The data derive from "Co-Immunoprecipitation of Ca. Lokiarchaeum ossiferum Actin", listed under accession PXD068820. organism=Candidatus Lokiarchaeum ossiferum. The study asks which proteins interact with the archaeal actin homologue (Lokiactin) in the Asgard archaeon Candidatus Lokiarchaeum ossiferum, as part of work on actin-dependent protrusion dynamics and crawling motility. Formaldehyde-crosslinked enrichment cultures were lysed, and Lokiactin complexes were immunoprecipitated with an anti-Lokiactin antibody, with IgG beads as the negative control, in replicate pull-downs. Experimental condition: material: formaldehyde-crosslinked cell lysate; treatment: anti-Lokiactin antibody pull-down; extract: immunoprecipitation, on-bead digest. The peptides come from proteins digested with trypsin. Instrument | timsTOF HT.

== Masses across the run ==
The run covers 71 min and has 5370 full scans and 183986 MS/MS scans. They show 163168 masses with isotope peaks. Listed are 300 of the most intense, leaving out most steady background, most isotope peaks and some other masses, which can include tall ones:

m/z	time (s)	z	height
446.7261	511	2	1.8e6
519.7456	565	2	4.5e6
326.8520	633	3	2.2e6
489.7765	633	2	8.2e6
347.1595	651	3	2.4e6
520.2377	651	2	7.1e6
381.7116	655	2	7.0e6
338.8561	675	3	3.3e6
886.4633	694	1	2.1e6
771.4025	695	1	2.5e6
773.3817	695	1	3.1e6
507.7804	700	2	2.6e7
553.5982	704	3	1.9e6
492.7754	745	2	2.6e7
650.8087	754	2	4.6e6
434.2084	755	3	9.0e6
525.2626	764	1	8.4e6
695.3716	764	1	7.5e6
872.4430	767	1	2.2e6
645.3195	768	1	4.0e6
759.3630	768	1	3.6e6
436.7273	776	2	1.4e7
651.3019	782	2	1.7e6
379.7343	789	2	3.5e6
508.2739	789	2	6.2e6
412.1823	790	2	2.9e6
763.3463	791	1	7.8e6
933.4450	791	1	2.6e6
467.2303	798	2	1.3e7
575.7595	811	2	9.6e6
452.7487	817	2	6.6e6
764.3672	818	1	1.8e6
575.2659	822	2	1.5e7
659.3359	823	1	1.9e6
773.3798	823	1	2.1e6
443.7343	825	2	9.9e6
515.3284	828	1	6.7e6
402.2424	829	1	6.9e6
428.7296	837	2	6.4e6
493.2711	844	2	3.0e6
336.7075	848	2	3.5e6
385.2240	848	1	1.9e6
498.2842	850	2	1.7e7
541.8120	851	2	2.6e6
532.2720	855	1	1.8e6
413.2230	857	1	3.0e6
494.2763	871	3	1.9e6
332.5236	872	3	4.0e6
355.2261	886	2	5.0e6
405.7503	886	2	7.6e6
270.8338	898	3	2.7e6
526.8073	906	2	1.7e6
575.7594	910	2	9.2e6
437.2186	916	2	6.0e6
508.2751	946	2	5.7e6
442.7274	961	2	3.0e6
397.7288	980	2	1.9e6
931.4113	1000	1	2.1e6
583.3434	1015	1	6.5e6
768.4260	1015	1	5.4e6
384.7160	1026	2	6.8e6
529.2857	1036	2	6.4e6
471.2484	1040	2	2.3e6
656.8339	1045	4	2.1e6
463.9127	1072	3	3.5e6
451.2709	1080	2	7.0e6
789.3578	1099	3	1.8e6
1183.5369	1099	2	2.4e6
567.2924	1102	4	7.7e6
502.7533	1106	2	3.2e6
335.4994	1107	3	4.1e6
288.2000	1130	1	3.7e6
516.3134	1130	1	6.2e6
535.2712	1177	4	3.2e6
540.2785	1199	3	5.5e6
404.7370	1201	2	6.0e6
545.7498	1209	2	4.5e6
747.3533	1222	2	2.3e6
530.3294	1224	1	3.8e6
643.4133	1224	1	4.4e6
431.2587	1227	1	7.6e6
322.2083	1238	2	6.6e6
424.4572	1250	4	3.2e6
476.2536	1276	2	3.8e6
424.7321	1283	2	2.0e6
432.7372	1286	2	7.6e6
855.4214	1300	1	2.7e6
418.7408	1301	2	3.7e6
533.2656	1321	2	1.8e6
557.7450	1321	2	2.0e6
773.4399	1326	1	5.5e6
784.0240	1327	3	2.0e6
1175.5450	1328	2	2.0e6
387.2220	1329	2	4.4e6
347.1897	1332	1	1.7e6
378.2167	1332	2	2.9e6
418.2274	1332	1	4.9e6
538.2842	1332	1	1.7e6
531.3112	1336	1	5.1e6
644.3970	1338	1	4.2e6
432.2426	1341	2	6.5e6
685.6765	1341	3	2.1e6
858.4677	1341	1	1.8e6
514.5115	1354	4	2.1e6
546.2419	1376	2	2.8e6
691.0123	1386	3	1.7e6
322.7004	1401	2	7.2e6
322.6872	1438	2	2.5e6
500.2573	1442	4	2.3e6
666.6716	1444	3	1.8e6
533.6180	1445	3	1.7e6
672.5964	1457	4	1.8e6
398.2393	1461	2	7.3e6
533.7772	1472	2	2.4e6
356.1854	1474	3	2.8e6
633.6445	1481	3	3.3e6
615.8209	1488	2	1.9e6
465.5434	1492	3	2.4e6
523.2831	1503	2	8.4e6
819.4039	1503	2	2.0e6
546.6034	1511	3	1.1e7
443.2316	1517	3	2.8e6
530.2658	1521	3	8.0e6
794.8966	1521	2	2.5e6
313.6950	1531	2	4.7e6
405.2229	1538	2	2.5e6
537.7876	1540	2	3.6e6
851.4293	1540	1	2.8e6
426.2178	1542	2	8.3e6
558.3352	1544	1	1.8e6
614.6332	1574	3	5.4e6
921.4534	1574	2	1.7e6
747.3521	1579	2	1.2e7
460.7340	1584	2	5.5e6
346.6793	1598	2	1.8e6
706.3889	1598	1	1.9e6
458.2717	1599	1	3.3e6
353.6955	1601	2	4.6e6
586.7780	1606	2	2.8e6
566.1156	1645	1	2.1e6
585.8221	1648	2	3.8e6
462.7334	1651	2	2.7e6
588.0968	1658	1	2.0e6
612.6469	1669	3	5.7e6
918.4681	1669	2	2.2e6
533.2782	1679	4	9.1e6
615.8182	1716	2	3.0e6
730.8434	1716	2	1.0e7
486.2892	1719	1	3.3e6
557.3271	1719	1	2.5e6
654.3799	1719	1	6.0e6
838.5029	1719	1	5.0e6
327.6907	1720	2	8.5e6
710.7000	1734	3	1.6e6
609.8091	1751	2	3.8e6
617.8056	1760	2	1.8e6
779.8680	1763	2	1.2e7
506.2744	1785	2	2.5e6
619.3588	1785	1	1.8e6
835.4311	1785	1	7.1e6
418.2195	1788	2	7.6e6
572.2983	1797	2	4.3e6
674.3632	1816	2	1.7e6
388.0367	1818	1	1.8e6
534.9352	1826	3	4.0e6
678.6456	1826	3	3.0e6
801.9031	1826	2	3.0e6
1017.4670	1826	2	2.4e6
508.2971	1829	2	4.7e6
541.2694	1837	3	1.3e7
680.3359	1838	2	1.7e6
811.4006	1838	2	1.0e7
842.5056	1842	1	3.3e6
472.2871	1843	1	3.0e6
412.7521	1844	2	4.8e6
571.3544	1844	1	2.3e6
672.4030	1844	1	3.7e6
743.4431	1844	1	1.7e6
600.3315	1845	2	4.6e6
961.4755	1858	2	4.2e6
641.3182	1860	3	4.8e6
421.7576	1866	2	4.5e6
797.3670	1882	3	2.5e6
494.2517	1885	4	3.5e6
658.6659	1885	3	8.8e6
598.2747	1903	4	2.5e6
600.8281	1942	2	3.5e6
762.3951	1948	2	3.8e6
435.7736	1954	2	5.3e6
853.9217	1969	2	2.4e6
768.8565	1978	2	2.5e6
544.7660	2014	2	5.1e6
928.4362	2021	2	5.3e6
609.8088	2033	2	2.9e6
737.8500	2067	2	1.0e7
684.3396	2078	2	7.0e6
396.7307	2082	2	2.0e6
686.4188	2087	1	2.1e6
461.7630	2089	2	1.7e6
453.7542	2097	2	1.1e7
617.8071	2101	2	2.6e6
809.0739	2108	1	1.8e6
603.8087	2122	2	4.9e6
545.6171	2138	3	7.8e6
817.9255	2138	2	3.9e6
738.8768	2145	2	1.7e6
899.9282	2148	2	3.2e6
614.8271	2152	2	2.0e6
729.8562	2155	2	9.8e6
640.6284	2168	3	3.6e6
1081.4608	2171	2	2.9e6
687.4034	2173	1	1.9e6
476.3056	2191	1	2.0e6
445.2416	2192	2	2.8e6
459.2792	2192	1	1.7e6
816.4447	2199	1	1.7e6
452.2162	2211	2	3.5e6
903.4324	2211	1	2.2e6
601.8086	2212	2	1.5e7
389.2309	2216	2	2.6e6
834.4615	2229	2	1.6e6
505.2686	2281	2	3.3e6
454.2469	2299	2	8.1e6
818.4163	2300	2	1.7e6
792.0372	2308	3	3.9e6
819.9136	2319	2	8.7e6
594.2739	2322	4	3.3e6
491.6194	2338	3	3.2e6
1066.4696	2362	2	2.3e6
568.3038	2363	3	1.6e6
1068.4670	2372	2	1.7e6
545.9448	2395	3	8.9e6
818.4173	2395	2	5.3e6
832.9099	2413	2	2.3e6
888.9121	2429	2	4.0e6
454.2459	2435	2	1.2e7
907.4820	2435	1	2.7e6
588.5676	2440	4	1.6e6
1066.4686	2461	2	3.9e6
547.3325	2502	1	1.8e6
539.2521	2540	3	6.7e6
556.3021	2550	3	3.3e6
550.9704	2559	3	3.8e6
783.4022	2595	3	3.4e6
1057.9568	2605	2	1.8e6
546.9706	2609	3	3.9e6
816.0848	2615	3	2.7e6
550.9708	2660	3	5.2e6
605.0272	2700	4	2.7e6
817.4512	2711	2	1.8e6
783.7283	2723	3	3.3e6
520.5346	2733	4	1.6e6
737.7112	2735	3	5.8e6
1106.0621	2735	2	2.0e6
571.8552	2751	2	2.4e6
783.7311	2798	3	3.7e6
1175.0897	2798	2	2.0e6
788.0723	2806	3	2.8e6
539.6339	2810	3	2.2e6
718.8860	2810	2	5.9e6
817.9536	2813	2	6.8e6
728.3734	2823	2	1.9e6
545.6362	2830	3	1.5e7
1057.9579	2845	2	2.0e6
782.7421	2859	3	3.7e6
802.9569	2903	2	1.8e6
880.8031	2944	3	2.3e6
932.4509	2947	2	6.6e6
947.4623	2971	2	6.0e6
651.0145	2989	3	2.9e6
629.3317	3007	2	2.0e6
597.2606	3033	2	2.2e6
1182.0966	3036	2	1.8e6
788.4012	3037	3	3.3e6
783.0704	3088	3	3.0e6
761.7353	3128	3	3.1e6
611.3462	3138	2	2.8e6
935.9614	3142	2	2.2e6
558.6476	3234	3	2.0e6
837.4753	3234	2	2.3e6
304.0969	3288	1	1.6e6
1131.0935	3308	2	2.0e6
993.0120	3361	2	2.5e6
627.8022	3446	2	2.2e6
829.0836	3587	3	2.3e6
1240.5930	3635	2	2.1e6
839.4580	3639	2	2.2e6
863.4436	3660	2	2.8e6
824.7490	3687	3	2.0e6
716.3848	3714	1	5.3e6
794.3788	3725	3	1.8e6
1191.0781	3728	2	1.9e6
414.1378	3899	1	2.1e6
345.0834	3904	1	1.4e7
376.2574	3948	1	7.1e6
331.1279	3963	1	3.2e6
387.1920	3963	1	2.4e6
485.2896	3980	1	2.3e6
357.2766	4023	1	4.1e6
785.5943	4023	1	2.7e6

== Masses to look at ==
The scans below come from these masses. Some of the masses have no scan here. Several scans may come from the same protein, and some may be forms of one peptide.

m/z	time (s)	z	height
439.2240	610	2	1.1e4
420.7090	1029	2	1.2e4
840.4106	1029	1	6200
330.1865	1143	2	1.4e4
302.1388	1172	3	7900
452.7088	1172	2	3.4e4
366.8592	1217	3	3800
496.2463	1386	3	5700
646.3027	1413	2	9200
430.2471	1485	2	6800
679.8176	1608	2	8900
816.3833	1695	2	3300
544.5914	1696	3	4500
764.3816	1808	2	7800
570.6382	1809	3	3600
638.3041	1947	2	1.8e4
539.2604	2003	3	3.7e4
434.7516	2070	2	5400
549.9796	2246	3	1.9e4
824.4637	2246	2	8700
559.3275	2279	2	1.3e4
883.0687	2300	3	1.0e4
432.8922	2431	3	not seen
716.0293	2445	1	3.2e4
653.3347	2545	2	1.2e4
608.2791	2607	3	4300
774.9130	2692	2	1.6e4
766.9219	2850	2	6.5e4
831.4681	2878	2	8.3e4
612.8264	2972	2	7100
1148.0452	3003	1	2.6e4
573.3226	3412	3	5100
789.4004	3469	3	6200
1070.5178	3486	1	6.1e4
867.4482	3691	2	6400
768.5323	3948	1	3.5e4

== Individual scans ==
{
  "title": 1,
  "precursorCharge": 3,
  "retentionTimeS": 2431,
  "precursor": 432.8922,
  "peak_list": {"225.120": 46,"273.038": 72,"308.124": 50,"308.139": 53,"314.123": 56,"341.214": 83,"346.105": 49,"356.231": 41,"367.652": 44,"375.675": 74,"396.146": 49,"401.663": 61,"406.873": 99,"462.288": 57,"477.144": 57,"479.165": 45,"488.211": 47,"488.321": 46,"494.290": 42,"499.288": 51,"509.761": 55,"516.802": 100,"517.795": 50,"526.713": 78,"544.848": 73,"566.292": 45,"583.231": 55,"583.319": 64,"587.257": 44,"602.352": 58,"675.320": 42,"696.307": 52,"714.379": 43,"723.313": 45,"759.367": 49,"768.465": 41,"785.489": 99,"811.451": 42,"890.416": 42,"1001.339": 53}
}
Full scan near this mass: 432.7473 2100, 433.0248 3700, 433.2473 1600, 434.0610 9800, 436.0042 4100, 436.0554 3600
Candidates:
- DMQHAINQVLK: 40%
- something unlisted: 60%
Peak labels:
y7: 785.489
b5: 583.231
b6: 696.307
y7-NH3: 768.465

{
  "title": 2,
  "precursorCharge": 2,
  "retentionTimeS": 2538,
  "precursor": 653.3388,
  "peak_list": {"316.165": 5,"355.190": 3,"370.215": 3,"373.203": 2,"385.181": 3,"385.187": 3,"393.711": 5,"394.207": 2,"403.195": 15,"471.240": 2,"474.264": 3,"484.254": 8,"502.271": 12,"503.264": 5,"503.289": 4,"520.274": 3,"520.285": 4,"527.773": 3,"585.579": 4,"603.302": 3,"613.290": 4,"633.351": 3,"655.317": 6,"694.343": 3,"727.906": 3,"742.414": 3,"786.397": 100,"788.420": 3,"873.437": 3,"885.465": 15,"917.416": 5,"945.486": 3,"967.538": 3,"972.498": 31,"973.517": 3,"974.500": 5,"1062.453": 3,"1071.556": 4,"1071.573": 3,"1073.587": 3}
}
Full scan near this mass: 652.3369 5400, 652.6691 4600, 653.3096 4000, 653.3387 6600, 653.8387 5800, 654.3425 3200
Candidates:
- FSVSVPADLNEK: 90%
Peak labels:
y4: 503.289
y7: 786.397
y8: 885.465
y9: 972.498
y10: 1071.573
b5: 520.274
y7-NH3^2+: 385.187
y10-NH3^2+: 527.773
b3-H2O: 316.165
b4-H2O: 403.195
b5-H2O: 502.271

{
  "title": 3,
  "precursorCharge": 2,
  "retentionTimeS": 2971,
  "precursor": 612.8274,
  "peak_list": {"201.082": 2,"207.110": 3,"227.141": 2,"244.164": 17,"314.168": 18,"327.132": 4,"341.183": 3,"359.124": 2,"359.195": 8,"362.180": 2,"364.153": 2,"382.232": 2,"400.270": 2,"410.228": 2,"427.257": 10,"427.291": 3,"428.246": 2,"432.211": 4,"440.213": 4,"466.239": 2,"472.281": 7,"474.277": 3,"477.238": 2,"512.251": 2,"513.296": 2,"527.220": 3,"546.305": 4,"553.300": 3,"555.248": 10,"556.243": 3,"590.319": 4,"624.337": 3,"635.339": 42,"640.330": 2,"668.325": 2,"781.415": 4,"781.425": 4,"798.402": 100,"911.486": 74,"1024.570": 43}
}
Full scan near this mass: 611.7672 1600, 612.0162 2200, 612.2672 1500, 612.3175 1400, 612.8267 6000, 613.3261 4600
Candidates:
- AEILYYLDPK: 99%
Peak labels:
y2: 244.164
y3: 359.195
y4: 472.281
y5: 635.339
y6: 798.402
y7: 911.486
y8: 1024.570
b3: 314.168
b4: 427.257
b5: 590.319
y2-NH3: 227.141
y3-H2O: 341.183
internal YY: 327.132
internal ILYY: 553.300
internal YYLD: 555.248

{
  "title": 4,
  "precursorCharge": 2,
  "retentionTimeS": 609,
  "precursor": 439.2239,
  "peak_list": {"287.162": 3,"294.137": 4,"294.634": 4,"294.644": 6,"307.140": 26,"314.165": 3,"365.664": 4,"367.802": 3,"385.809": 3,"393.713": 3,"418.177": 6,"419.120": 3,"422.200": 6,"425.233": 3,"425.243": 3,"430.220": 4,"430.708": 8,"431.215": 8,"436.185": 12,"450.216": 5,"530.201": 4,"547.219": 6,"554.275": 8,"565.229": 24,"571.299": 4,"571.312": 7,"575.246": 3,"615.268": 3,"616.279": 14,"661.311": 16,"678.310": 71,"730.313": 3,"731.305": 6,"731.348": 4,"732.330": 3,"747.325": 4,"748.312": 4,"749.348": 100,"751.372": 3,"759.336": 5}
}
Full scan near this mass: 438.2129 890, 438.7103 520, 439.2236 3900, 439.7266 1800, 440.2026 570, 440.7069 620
Candidates:
- KAIEEC[Carbamidomethyl]K: 99%
Peak labels:
y2: 307.140
y3: 436.185
y4: 565.229
y5: 678.310
y6: 749.348
b5: 571.312
b6: 731.348
y3-H2O: 418.177
y4-H2O: 547.219
y6-NH3: 732.330
b4-NH3: 425.243
b5-NH3: 554.275
parent-H2O^2+: 430.220
parent-NH3^2+: 430.708
internal EEC[Carbamidomethyl]: 419.120

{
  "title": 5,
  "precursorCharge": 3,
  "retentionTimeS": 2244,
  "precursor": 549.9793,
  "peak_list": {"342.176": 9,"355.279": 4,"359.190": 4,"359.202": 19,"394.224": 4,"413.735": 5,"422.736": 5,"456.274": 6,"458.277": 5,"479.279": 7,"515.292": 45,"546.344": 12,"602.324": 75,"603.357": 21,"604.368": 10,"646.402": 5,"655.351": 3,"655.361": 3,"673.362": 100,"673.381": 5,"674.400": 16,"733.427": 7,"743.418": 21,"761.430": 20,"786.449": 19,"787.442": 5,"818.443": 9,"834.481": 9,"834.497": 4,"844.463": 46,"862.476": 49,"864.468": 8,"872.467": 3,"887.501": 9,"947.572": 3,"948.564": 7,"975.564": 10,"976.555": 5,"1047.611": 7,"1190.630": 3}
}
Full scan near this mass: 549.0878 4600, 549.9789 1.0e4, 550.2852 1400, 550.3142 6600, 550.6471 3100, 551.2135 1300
Candidates:
- GLIYRASTLASGVPSR: 99%
Peak labels:
y3: 359.202
y4: 458.277
y5: 515.292
y6: 602.324
y7: 673.362
y8: 786.449
y9: 887.501
b5: 603.357
b6: 674.400
b7: 761.430
b8: 862.476
b9: 975.564
b12: 1190.630
y3-NH3: 342.176
y7-H2O: 655.351
y15-NH3^2+: 787.442
b7-H2O: 743.418
b8-H2O: 844.463
b8-H2O^2+: 422.736
b9-H2O^2+: 479.279
a6: 646.402
a8: 834.481
a9: 947.572

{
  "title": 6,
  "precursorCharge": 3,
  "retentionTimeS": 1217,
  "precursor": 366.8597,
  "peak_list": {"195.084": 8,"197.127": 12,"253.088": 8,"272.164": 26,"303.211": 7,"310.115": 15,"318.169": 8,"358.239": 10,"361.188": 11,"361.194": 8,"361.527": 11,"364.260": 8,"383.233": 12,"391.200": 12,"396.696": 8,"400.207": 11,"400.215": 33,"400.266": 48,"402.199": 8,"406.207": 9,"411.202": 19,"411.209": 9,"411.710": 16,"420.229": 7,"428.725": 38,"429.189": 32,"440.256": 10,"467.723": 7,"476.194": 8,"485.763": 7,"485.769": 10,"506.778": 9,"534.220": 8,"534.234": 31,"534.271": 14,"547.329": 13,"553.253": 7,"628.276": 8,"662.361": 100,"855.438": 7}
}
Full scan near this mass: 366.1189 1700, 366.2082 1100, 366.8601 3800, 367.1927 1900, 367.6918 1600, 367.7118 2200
Candidates:
- ELGHDFPRK: 99%
Peak labels:
y2: 303.211
y3: 400.266
y4: 547.329
y5: 662.361
y6^2+: 400.215
y7^2+: 428.725
y3-NH3: 383.233
b5-H2O: 534.234
b8-H2O^2+: 467.723
a3: 272.164
parent-NH3^3+: 361.188
internal GHD: 310.115

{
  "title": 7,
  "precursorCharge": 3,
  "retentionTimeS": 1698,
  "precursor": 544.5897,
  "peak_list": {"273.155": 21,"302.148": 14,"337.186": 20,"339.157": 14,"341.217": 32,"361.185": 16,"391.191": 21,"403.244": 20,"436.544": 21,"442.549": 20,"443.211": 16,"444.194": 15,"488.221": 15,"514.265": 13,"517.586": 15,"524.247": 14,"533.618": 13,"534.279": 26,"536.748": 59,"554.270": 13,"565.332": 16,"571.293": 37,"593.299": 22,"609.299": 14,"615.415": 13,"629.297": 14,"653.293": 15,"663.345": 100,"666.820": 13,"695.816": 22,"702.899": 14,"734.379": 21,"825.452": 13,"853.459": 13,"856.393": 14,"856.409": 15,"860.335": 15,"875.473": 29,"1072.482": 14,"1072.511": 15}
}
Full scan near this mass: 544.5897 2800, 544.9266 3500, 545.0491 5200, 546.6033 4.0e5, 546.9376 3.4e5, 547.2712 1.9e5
Candidates:
- ELGM[Oxidation]ISEGEVTHEGK: 90%
Peak labels:
y5: 571.293
y8: 856.409
y10: 1072.482
y10^2+: 536.748
y11^2+: 593.299
y12^2+: 666.820
y5-NH3: 554.270
y7-H2O^2+: 391.191
b6-H2O: 629.297

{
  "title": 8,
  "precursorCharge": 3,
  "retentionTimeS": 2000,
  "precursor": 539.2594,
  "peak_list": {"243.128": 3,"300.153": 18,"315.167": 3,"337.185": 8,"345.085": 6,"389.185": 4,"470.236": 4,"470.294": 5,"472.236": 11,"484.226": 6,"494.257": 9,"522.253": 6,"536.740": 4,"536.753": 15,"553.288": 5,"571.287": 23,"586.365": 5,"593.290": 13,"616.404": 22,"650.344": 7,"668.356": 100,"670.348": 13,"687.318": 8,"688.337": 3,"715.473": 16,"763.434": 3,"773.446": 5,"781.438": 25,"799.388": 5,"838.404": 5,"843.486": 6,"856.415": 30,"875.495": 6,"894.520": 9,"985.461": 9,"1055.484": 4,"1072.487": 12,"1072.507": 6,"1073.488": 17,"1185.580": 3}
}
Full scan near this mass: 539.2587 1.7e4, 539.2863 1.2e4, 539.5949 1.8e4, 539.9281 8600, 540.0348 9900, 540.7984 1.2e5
Relative to scan 7, the neutral mass is about 15.99 Da lighter. The peaks in common include that scan's y5, y8, y10, y10^2+ and y11^2+.
Candidates:
- ELGMISEGEVTHEGK: 99%
Peak labels:
y4: 470.236
y5: 571.287
y6: 670.348
y7: 799.388
y8: 856.415
y9: 985.461
y10: 1072.487
y10^2+: 536.753
y11: 1185.580
y11^2+: 593.290
y13^2+: 687.318
b3: 300.153
y3-H2O: 315.167
y8-H2O: 838.404
y9-H2O^2+: 484.226
y10-NH3: 1055.484
internal GMIS: 389.185
y10 isotope: 1073.488

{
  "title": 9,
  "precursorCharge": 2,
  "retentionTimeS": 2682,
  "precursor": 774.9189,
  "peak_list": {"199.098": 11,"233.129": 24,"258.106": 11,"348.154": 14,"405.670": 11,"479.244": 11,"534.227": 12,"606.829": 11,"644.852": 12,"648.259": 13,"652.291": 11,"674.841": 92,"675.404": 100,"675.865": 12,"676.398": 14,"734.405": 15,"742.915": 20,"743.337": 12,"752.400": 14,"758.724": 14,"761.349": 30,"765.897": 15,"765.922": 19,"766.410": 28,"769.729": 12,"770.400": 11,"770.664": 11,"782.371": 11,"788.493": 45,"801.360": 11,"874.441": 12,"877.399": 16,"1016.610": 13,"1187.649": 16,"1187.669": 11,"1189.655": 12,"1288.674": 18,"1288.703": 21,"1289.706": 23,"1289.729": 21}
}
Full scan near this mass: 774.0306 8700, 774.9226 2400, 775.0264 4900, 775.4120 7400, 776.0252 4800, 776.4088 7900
Candidates:
- M[Oxidation]ITGDNLITATAIAK: 90%
Peak labels:
y7: 675.404
y8: 788.493
y12: 1187.669
y13: 1288.703
y13^2+: 644.852
b5: 534.227
b6: 648.259
b7: 761.349
b8: 874.441
b7-H2O: 743.337
a2: 233.129
parent-CH4SO^2+: 742.915
parent-H2O^2+: 765.922
parent-NH3^2+: 766.410
y13 isotope: 1289.706

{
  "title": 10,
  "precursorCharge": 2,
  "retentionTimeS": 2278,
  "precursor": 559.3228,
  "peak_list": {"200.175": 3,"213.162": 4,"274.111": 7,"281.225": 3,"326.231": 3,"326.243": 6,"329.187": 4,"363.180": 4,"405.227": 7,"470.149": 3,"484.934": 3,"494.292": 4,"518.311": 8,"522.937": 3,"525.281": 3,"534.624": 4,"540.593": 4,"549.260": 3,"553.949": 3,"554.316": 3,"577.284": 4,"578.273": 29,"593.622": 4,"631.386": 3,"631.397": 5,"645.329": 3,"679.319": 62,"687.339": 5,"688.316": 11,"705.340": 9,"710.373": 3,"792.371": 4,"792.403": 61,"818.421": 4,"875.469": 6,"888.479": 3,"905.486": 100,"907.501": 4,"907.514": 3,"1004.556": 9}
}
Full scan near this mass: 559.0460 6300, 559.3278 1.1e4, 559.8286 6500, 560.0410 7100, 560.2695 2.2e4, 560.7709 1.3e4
Candidates: unidentified

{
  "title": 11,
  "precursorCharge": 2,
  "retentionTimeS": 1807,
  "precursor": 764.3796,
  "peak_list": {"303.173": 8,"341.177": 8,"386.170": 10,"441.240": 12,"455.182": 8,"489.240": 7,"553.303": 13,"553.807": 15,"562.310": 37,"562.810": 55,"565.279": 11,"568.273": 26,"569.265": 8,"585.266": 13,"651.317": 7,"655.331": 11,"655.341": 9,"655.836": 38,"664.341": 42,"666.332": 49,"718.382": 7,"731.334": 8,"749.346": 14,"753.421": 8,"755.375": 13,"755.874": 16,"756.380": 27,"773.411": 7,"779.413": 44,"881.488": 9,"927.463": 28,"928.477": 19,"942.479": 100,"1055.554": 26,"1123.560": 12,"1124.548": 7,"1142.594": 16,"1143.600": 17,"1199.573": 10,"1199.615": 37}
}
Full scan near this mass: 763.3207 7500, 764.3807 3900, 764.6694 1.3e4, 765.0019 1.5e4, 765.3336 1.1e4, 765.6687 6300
Candidates:
- AEQGSIYITSTETK: 99%
Peak labels:
y5: 565.279
y6: 666.332
y7: 779.413
y8: 942.479
y9: 1055.554
y10: 1142.594
y11: 1199.615
y12^2+: 664.341
b4: 386.170
b7: 749.346
y12-H2O^2+: 655.331
b6-H2O: 568.273
b7-H2O: 731.334
parent-H2O^2+: 755.375
parent-NH3^2+: 755.874
parent-NH3^2+ isotope: 756.380
y10 isotope: 1143.600

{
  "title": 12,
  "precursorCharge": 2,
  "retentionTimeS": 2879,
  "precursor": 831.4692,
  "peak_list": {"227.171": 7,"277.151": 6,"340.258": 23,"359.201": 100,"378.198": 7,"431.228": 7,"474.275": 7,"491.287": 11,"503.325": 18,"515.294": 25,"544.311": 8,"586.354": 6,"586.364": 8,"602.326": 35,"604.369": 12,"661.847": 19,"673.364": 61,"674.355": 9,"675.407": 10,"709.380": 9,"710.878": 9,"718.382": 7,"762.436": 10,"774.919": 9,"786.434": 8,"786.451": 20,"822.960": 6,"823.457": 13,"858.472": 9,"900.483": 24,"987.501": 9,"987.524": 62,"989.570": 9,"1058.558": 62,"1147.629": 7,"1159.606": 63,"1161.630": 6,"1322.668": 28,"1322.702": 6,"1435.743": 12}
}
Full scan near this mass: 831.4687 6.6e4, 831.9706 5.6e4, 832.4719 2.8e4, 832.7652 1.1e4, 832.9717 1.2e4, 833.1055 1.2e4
Candidates:
- GLIYR[Methyl]ASTLASGVPSR: 35%
- something unlisted: 65%
Peak labels:
y3: 359.201
y5: 515.294
y6: 602.326
y7: 673.364
y8: 786.451
b9: 989.570
b11: 1147.629
b8-H2O: 858.472
parent-NH3^2+: 822.960

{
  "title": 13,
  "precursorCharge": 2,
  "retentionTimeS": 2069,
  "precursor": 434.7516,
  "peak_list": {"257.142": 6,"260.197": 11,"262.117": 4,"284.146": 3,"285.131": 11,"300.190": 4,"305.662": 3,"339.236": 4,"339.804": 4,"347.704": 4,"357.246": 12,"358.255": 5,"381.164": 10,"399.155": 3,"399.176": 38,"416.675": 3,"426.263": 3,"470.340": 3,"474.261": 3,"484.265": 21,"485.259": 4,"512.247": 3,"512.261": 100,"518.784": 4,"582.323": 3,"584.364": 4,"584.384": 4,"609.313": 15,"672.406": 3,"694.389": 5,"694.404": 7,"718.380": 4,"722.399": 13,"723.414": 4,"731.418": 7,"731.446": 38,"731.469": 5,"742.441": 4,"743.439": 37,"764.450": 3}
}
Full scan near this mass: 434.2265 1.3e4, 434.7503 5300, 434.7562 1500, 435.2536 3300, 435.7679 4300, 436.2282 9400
Candidates:
- HFNLPIK: 99%
Peak labels:
y2: 260.197
y3: 357.246
y4: 470.340
y5: 584.384
y6: 731.446
b2: 285.131
b3: 399.176
b4: 512.261
b5: 609.313
b6: 722.399
y3-H2O: 339.236
b3-H2O: 381.164
a2: 257.142
a4: 484.265
a6: 694.404
internal FN: 262.117

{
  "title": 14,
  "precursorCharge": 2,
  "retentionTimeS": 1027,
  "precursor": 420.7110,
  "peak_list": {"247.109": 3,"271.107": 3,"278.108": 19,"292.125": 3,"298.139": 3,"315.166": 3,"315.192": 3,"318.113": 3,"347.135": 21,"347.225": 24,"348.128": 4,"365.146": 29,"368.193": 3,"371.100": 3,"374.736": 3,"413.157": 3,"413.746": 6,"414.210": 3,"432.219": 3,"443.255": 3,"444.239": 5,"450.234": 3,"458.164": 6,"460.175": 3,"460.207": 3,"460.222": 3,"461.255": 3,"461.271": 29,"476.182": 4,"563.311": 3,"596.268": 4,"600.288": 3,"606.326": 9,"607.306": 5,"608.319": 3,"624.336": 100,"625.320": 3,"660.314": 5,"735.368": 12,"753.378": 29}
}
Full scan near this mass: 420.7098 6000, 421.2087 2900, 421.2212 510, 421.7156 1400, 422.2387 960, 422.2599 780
Candidates:
- SEYNSIK: 99%
Peak labels:
y3: 347.225
y4: 461.271
y5: 624.336
y6: 753.378
y4-H2O: 443.255
y4-NH3: 444.239
y5-H2O: 606.326
y5-NH3: 607.306
y6-H2O: 735.368
y6-H2O^2+: 368.193
b4-H2O: 476.182
internal NSI: 315.166
internal YNS-H2O: 347.135
internal YNS: 365.146

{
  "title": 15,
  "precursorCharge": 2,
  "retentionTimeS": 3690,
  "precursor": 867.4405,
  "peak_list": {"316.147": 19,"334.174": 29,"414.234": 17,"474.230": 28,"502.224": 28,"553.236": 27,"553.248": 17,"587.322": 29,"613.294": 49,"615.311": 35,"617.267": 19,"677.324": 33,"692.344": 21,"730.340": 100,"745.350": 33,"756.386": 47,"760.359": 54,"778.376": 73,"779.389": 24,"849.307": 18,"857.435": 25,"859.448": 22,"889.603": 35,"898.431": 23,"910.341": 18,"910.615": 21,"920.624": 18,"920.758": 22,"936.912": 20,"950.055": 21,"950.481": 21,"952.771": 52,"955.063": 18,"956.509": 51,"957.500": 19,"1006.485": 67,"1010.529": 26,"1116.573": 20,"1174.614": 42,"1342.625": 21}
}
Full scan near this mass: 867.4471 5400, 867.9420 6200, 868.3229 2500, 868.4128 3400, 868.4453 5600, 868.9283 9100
Candidates:
- GYLPEPVTVTWNSGTL: 90%
Peak labels:
y6: 677.324
y7: 778.376
y11: 1174.614
b3: 334.174
b7: 756.386
b8: 857.435
b9: 956.509
y7-H2O: 760.359
y8-H2O: 859.448

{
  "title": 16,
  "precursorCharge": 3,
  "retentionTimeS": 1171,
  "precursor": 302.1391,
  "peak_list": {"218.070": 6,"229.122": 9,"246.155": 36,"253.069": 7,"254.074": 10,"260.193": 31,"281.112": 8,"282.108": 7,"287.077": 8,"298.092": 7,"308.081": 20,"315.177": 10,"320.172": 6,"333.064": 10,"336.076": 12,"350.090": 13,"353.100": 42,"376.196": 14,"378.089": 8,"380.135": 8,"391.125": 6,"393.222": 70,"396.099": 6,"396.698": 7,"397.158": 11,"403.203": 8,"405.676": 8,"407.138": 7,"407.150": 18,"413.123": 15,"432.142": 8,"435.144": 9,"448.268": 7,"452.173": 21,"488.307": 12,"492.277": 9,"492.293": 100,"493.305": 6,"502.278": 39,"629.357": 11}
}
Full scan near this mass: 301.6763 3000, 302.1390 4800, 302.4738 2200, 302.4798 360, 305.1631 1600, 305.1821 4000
Candidates:
- DC[Carbamidomethyl]HVFAR: 90%
Peak labels:
y2: 246.155
y3: 393.222
y4: 492.293
y5: 629.357
y5^2+: 315.177
b3: 413.123
y3-NH3: 376.196

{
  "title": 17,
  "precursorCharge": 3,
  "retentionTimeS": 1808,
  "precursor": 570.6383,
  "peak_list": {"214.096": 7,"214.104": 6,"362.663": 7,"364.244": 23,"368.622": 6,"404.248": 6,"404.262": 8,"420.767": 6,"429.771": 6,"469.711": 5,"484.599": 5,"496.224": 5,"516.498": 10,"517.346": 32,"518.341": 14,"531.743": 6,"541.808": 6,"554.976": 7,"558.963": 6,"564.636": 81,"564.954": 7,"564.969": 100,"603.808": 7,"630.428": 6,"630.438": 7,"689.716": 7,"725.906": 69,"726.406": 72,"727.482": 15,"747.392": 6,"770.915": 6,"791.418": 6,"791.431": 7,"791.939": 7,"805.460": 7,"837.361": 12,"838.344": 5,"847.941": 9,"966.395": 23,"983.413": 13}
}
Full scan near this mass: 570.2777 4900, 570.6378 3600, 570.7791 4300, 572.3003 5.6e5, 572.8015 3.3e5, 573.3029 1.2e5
Candidates:
- QMPRPEDEPILTKR: 90%
Peak labels:
y3: 404.262
y4: 517.346
y5: 630.428
y6: 727.482
y6^2+: 364.244
y12^2+: 725.906
y13^2+: 791.431
b8: 983.413
b7-NH3: 837.361
b8-NH3: 966.395
b9-H2O^2+: 531.743
parent-H2O^3+: 564.636
parent-NH3^3+: 564.969
y12^2+ isotope: 726.406
y13^2+ isotope: 791.939

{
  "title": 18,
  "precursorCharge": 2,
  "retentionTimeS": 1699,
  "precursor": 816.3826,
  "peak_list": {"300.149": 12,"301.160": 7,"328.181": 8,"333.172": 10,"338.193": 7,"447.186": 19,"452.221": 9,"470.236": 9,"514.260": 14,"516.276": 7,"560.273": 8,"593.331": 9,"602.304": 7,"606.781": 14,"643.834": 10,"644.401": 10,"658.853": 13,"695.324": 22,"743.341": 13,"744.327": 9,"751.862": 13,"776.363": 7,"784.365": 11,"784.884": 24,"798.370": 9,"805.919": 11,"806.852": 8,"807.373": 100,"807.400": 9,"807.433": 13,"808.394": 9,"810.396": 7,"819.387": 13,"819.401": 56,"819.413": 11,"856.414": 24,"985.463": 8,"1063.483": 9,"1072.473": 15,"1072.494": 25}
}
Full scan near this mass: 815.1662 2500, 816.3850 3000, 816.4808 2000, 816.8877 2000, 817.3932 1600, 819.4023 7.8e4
Compared with scan 8, this peptide measures about 15.99 Da heavier. Recurring here: scan 8's y4, y8, y9 and y10. Moved by the same mass, divided by the ion's charge: that scan's y13^2+ to 695.324.
Candidates:
- ELGM[Oxidation]ISEGEVTHEGK: 99%
Peak labels:
y3: 333.172
y4: 470.236
y8: 856.414
y9: 985.463
y10: 1072.494
y13^2+: 695.324
y14^2+: 751.862
b4: 447.186
b5: 560.273
b7: 776.363
b14^2+: 743.341
y4-H2O: 452.221
parent-H2O^2+: 807.373

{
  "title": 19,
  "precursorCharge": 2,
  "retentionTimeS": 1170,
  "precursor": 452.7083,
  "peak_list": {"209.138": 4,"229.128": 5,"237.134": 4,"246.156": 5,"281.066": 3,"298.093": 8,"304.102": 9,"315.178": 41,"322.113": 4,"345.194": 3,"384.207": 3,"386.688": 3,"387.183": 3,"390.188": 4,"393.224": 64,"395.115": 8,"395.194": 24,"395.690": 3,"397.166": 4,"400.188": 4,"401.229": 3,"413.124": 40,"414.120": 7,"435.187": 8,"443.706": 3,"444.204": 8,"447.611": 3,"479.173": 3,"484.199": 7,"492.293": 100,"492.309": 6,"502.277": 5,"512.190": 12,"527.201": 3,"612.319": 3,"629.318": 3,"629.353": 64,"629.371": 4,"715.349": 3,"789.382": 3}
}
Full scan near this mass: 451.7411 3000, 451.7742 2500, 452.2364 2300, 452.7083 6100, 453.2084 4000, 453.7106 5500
Same neutral mass as scan 16, in a different charge state and at about the same time. Recurring here: that scan's b3, y2, y3, y4, y5 and y5^2+.
Candidates:
- DC[Carbamidomethyl]HVFAR: 99%
Peak labels:
y2: 246.156
y3: 393.224
y4: 492.293
y5: 629.353
y5^2+: 315.178
y6: 789.382
y6^2+: 395.194
b3: 413.124
b4: 512.190
y2-NH3: 229.128
y5-NH3: 612.319
b3-H2O: 395.115
a4: 484.199
parent-H2O^2+: 443.706
internal HV-CO: 209.138
internal HV: 237.134
internal C[Carbamidomethyl]HV: 397.166

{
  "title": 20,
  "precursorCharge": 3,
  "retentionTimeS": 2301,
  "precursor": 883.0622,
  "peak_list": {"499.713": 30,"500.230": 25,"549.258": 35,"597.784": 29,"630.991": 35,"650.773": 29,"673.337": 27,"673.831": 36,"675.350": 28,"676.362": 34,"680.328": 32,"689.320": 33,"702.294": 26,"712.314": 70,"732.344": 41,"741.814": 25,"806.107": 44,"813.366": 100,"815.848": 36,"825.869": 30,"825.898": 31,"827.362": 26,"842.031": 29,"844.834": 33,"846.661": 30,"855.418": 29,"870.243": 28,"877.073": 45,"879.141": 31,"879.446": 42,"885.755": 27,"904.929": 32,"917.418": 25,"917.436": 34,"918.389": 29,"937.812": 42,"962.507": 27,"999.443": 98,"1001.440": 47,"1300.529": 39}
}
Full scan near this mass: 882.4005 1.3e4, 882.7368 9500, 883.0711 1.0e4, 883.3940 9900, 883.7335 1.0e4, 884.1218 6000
Candidates: no reliable match

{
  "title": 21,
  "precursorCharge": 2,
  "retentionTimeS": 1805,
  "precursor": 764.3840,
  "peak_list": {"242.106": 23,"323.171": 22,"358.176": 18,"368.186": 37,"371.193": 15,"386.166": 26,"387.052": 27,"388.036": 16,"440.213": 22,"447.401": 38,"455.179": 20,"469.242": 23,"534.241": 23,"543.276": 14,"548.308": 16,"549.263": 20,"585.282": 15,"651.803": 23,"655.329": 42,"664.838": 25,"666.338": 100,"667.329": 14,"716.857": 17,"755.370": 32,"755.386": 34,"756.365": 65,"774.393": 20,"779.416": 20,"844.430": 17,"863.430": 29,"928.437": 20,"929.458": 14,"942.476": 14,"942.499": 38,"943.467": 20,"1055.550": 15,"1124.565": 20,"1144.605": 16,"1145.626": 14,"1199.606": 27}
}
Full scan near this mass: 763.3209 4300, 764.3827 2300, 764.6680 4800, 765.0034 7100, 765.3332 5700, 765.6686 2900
The same precursor as scan 11 and at about the same time. Shared peaks include scan 11's b4, y6, y7, y8, y9 and y11.
Candidates:
- AEQGSIYITSTETK: 90%
Peak labels:
y6: 666.338
y7: 779.416
y8: 942.476
y9: 1055.550
y11: 1199.606
b4: 386.166
y10-H2O: 1124.565
y12-H2O^2+: 655.329
b8-H2O: 844.430
parent-H2O^2+: 755.370

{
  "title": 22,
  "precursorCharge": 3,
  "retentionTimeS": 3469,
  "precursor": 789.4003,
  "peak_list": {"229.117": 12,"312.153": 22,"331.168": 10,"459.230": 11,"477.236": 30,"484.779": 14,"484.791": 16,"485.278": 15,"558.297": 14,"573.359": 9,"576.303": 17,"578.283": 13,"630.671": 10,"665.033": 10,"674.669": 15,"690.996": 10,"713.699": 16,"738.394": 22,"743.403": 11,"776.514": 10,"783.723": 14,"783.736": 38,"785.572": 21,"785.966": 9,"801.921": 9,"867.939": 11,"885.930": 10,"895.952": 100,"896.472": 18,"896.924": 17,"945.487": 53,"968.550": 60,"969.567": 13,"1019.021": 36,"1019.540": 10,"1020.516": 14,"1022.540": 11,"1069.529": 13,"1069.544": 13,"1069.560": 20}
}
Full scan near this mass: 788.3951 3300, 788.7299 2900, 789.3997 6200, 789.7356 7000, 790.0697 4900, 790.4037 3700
Candidates:
- DLTFVGMQFMIDPPRDEVKK: 90%
Peak labels:
y8: 968.550
y8^2+: 484.779
y13^2+: 801.921
y15^2+: 895.952
y16^2+: 945.487
y17^2+: 1019.021
y18^2+: 1069.544
b2: 229.117
b4: 477.236
b5: 576.303
b3-H2O: 312.153
b4-H2O: 459.230
b5-H2O: 558.297
parent-NH3^3+: 783.723
y8^2+ isotope: 485.278

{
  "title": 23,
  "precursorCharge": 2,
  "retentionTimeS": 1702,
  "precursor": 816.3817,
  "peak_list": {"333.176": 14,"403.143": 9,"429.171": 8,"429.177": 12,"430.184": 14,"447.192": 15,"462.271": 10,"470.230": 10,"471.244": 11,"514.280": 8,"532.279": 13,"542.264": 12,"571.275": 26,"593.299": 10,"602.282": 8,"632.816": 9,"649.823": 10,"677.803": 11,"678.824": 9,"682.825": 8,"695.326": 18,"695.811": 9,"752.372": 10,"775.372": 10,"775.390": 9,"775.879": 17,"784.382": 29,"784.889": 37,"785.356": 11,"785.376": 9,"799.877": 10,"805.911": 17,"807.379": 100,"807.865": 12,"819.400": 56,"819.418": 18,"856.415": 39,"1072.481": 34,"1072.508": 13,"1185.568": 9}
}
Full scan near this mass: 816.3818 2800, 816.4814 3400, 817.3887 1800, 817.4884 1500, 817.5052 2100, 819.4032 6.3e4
The same neutral mass as scan 7, in a different charge state and at about the same time. Recurring here: scan 7's y8, y10 and y11^2+.
Candidates:
- ELGM[Oxidation]ISEGEVTHEGK: 99%
Peak labels:
y3: 333.176
y4: 470.230
y5: 571.275
y8: 856.415
y10: 1072.481
y11: 1185.568
y11^2+: 593.299
y13^2+: 695.326
b4: 447.192
b4-H2O: 429.177
b5-H2O: 542.264
parent-CH4SO^2+: 784.382
parent-H2O^2+: 807.379
parent-NH3^2+: 807.865
internal SEGE: 403.143
parent-CH4SO^2+ isotope: 784.889

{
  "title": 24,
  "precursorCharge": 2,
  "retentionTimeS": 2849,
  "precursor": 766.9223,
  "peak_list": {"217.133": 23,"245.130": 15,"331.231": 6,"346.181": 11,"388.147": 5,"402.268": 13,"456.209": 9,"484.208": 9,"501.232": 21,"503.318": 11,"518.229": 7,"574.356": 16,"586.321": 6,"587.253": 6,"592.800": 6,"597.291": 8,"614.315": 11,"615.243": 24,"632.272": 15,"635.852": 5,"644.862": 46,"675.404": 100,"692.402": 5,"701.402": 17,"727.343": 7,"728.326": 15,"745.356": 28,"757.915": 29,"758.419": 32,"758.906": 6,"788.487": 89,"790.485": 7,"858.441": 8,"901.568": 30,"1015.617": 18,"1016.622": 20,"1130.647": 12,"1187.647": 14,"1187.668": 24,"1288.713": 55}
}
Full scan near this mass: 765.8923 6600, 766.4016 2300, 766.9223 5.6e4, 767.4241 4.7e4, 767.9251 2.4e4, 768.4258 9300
Against scan 9, the neutral mass is about 15.99 Da lighter. The peaks in common include scan 9's y7, y8, y12, y13 and y13^2+. Moved by the same mass: that scan's b5 to 518.229, b6 to 632.272, b7 to 745.356, b8 to 858.441.
Candidates:
- MITGDNLITATAIAK: 99%
Peak labels:
y3: 331.231
y4: 402.268
y5: 503.318
y6: 574.356
y7: 675.404
y8: 788.487
y9: 901.568
y10: 1015.617
y11: 1130.647
y12: 1187.668
y13: 1288.713
y13^2+: 644.862
y14^2+: 701.402
b2: 245.130
b3: 346.181
b5: 518.229
b6: 632.272
b7: 745.356
b8: 858.441
y13-H2O^2+: 635.852
y14-H2O^2+: 692.402
b6-NH3: 615.243
b7-H2O: 727.343
b7-NH3: 728.326
a2: 217.133
parent-H2O^2+: 757.915
parent-NH3^2+: 758.419
internal TGDN: 388.147
y10 isotope: 1016.622

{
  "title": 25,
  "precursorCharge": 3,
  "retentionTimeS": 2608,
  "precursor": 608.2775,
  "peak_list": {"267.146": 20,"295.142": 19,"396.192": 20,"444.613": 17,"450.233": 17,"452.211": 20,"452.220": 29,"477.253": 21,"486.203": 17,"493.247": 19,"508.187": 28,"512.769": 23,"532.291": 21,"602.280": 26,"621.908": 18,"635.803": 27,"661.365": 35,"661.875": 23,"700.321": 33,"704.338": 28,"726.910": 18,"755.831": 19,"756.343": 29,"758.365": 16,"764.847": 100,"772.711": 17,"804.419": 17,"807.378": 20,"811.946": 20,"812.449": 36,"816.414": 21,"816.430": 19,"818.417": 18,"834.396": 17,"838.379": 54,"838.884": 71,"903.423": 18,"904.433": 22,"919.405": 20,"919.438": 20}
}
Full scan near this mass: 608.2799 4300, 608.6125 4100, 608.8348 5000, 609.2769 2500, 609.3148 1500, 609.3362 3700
Candidates:
- FFEEMDAHGVGAAWQK: 99%
Peak labels:
y4: 532.291
y8: 816.430
y9^2+: 477.253
y10^2+: 512.769
y12^2+: 635.803
y13^2+: 700.321
y14^2+: 764.847
y15^2+: 838.379
b2: 295.142
y14-H2O^2+: 755.831
y14-NH3^2+: 756.343
a2: 267.146
a3: 396.192
parent-H2O^3+: 602.280
y15^2+ isotope: 838.884

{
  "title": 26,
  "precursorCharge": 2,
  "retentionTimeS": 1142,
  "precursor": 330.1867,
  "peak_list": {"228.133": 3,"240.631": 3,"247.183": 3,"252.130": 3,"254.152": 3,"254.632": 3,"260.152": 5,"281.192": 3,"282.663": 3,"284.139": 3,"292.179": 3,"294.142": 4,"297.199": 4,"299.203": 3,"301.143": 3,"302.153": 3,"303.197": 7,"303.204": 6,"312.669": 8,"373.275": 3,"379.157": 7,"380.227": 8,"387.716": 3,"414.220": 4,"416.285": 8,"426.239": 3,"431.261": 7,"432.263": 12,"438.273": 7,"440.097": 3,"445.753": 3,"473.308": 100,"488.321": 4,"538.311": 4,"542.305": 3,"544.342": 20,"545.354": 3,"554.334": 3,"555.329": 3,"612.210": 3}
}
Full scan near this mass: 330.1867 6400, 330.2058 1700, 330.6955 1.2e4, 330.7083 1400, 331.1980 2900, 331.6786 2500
Candidates:
- DAGIGVK: 95%
Peak labels:
y3: 303.204
y4: 416.285
y5: 473.308
y6: 544.342
internal GIG: 228.133

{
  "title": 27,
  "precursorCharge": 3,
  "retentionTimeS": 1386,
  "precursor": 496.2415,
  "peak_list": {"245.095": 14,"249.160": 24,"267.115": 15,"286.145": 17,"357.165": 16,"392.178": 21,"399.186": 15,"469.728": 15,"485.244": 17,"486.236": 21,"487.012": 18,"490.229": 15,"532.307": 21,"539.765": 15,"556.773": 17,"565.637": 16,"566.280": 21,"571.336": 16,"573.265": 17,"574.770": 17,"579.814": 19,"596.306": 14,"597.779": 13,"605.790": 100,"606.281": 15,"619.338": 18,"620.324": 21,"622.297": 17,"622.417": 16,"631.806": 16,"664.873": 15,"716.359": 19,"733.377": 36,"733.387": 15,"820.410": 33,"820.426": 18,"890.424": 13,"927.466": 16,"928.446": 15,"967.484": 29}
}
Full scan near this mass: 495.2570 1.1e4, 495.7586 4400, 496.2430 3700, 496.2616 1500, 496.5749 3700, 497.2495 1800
Candidates:
- YIDQFSNSGEAKK: 99%
Peak labels:
y5: 532.307
y6: 619.338
y7: 733.387
y8: 820.410
y9: 967.484
y11^2+: 605.790
b3: 392.178
y7-NH3: 716.359
y10-NH3^2+: 539.765
a2: 249.160

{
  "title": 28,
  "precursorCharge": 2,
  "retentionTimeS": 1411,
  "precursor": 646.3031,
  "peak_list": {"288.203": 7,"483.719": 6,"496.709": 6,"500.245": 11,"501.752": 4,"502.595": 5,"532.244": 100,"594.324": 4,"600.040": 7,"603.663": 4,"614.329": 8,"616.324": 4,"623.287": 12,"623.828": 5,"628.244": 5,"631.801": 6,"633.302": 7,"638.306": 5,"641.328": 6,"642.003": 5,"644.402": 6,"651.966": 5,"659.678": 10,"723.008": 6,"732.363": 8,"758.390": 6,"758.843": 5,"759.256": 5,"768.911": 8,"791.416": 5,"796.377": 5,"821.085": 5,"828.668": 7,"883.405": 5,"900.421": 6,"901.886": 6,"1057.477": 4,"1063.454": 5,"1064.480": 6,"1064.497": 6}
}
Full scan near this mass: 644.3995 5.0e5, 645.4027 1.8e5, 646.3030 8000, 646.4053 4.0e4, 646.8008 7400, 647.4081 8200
Candidates:
- DIPSM[Oxidation]SNQDIR: 90%
Peak labels:
y2: 288.203
y6: 732.363
y8^2+: 483.719
y9^2+: 532.244
y9-CH4SO^2+: 500.245

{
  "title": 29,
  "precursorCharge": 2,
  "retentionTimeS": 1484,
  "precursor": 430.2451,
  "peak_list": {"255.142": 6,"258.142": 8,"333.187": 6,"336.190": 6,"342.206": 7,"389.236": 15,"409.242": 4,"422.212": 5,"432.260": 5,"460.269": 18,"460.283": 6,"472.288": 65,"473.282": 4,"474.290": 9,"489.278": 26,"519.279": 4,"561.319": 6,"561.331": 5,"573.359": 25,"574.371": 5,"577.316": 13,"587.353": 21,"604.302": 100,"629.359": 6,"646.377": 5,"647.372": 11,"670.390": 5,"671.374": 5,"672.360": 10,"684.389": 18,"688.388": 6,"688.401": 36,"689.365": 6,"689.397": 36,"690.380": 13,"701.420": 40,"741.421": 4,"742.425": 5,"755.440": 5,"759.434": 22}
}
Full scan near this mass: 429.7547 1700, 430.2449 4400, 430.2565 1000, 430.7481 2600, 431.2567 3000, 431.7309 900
Candidates:
- SAQIALEK: 85%
- something unlisted: 15%
Peak labels:
y3: 389.236
y4: 460.283
y5: 573.359
y6: 701.420
y2-H2O: 258.142
y6-NH3: 684.389
y6-H2O^2+: 342.206
y7-NH3: 755.440
Likely interfering peptide: AWDGVSAR/2 at m/z 431.21, with y3 333.187, y4 432.260, y5 489.278, y6 604.302

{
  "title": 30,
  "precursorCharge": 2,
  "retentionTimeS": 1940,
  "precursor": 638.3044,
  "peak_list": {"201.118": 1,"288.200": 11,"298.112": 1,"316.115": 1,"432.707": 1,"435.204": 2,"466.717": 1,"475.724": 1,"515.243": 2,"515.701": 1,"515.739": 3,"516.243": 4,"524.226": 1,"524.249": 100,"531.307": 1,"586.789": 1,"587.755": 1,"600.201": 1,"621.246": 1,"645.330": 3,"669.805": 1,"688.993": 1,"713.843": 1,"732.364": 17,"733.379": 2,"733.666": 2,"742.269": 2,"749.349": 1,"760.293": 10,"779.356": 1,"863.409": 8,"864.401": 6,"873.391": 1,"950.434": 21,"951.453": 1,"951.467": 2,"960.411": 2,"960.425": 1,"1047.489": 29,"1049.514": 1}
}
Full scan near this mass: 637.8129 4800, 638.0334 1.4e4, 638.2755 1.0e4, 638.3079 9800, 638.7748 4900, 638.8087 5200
Compared with scan 28, the neutral mass is about 16.00 Da lighter. The peaks in common include scan 28's y2 and y6. Shifted by that mass, divided by the ion's charge: that scan's y8^2+ to 475.724, y9^2+ to 524.249.
Candidates:
- DIPSMSNQDIR: 99%
Peak labels:
y2: 288.200
y5: 645.330
y6: 732.364
y7: 863.409
y8: 950.434
y8^2+: 475.724
y9: 1047.489
y9^2+: 524.249
b8: 873.391
y8-H2O^2+: 466.717
y9-H2O^2+: 515.243
y9-NH3^2+: 515.739

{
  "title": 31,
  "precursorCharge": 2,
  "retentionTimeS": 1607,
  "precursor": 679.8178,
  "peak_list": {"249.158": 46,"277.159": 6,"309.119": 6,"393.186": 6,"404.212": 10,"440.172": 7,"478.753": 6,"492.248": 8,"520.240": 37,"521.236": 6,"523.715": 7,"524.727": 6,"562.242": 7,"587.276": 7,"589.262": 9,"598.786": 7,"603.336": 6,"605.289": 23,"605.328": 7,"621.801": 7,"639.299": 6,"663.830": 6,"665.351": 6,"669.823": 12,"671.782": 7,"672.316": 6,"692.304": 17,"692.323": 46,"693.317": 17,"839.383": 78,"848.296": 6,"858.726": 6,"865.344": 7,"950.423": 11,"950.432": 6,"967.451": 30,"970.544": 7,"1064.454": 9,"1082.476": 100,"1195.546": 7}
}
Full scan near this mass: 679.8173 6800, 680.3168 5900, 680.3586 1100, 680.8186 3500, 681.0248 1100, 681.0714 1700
Candidates:
- YIDQFSNSGEAK: 99%
Peak labels:
y4: 404.212
y6: 605.289
y7: 692.323
y8: 839.383
y9: 967.451
y10: 1082.476
y11: 1195.546
b2: 277.159
b4: 520.240
y6-H2O: 587.276
y9-NH3: 950.423
y10-H2O: 1064.454
a2: 249.158
a4: 492.248

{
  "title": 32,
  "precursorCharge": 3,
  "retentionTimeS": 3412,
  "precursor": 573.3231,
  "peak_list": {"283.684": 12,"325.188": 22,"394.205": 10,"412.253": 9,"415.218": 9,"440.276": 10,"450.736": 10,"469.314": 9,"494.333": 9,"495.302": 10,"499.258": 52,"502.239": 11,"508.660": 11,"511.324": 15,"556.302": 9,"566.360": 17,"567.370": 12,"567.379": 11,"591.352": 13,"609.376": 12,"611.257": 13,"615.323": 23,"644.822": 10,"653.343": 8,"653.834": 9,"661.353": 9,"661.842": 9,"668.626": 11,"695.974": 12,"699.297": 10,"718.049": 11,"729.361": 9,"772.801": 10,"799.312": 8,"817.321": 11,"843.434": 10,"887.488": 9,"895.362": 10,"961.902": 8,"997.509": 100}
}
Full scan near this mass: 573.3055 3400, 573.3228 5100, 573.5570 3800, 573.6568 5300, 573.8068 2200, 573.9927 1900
Candidates:
- VALLNPLPGDIISHMK: 99%
Peak labels:
y3: 415.218
y4: 502.239
y5: 615.323
y7: 843.434
y8^2+: 450.736
y9: 997.509
y9^2+: 499.258
y12^2+: 661.353
b5: 511.324
b6-NH3: 591.352
internal LNP: 325.188
internal ALLN: 412.253

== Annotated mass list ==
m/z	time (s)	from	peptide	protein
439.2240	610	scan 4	KAIEEC[Carbamidomethyl]K	Potassium-transporting ATPase ATP-binding subunit (A0ABY6HPD0)
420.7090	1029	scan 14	SEYNSIK	Potassium-transporting ATPase ATP-binding subunit (A0ABY6HPD0)
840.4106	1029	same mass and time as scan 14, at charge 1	SEYNSIK	Potassium-transporting ATPase ATP-binding subunit (A0ABY6HPD0)
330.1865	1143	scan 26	DAGIGVK	Potassium-transporting ATPase ATP-binding subunit (A0ABY6HPD0)
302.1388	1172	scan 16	DC[Carbamidomethyl]HVFAR	Potassium-transporting ATPase ATP-binding subunit (A0ABY6HPD0)
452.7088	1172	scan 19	DC[Carbamidomethyl]HVFAR	Potassium-transporting ATPase ATP-binding subunit (A0ABY6HPD0)
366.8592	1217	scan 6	ELGHDFPRK	Methionine aminopeptidase 1, mitochondrial (A0ABY6HVJ2)
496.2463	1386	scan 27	YIDQFSNSGEAKK	PAC2 family protein (A0ABY6HV02)
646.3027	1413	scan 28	DIPSM[Oxidation]SNQDIR	Potassium-transporting ATPase ATP-binding subunit (A0ABY6HPD0)
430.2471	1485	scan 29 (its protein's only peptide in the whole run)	SAQIALEK	Transcription regulator PadR N-terminal domain-containing protein (A0ABY6HLT2) (rests on one peptide)
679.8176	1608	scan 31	YIDQFSNSGEAK	PAC2 family protein (A0ABY6HV02)
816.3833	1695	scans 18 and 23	ELGM[Oxidation]ISEGEVTHEGK	Potassium-transporting ATPase ATP-binding subunit (A0ABY6HPD0)
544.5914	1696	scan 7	ELGM[Oxidation]ISEGEVTHEGK	Potassium-transporting ATPase ATP-binding subunit (A0ABY6HPD0)
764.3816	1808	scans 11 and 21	AEQGSIYITSTETK	PAC2 family protein (A0ABY6HV02)
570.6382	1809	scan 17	QMPRPEDEPILTKR	Potassium-transporting ATPase ATP-binding subunit (A0ABY6HPD0)
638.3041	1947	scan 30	DIPSMSNQDIR	Potassium-transporting ATPase ATP-binding subunit (A0ABY6HPD0)
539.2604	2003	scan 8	ELGMISEGEVTHEGK	Potassium-transporting ATPase ATP-binding subunit (A0ABY6HPD0)
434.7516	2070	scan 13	HFNLPIK	PAC2 family protein (A0ABY6HV02)
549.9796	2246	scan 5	GLIYRASTLASGVPSR	-
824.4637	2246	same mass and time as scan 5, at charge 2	GLIYRASTLASGVPSR	-
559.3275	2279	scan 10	unknown	-
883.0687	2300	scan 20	unknown	-
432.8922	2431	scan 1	DMQHAINQVLK (only a guess)	pyrF, if the peptide is right
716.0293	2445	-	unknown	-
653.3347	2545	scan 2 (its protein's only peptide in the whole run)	FSVSVPADLNEK	Nickel-responsive regulator (A0ABY6HUP2) (rests on one peptide)
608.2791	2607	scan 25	FFEEMDAHGVGAAWQK	Methionine aminopeptidase 1, mitochondrial (A0ABY6HVJ2)
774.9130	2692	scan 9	M[Oxidation]ITGDNLITATAIAK	Potassium-transporting ATPase ATP-binding subunit (A0ABY6HPD0)
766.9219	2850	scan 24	MITGDNLITATAIAK	Potassium-transporting ATPase ATP-binding subunit (A0ABY6HPD0)
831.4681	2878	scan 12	GLIYR[Methyl]ASTLASGVPSR (only a guess)	-
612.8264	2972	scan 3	AEILYYLDPK	PAC2 family protein (A0ABY6HV02)
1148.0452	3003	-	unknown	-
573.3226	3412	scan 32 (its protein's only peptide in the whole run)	VALLNPLPGDIISHMK	tRNA (adenine(58)-N(1))-methyltransferase catalytic subunit TRM61 C-terminal domain-containing protein (A0ABY6HYX8) (rests on one peptide)
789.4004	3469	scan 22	DLTFVGMQFMIDPPRDEVKK	Potassium-transporting ATPase ATP-binding subunit (A0ABY6HPD0)
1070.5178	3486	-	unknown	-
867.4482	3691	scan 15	GYLPEPVTVTWNSGTL	-
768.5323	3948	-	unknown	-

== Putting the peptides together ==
- Scans 3, 11, 13, 21, 27 and 31: 5 peptides of PAC2 family protein (NEF87_002669, A0ABY6HV02). These scans cover residues 94-103, 155-181 and 239-245 of its 289 residues.
- Scans 4, 7, 8, 9, 14, 16, 17, 18, 19, 22, 23, 24, 26, 28 and 30: 9 peptides of Potassium-transporting ATPase ATP-binding subunit (NEF87_001576, A0ABY6HPD0). These scans cover residues 555-635, 777-790 and 884-890 of its 961 residues.
- Scans 6 and 25: 2 peptides of Methionine aminopeptidase 1, mitochondrial (NEF87_003172, A0ABY6HVJ2). These scans cover residues 204-219 and 232-240 of its 405 residues.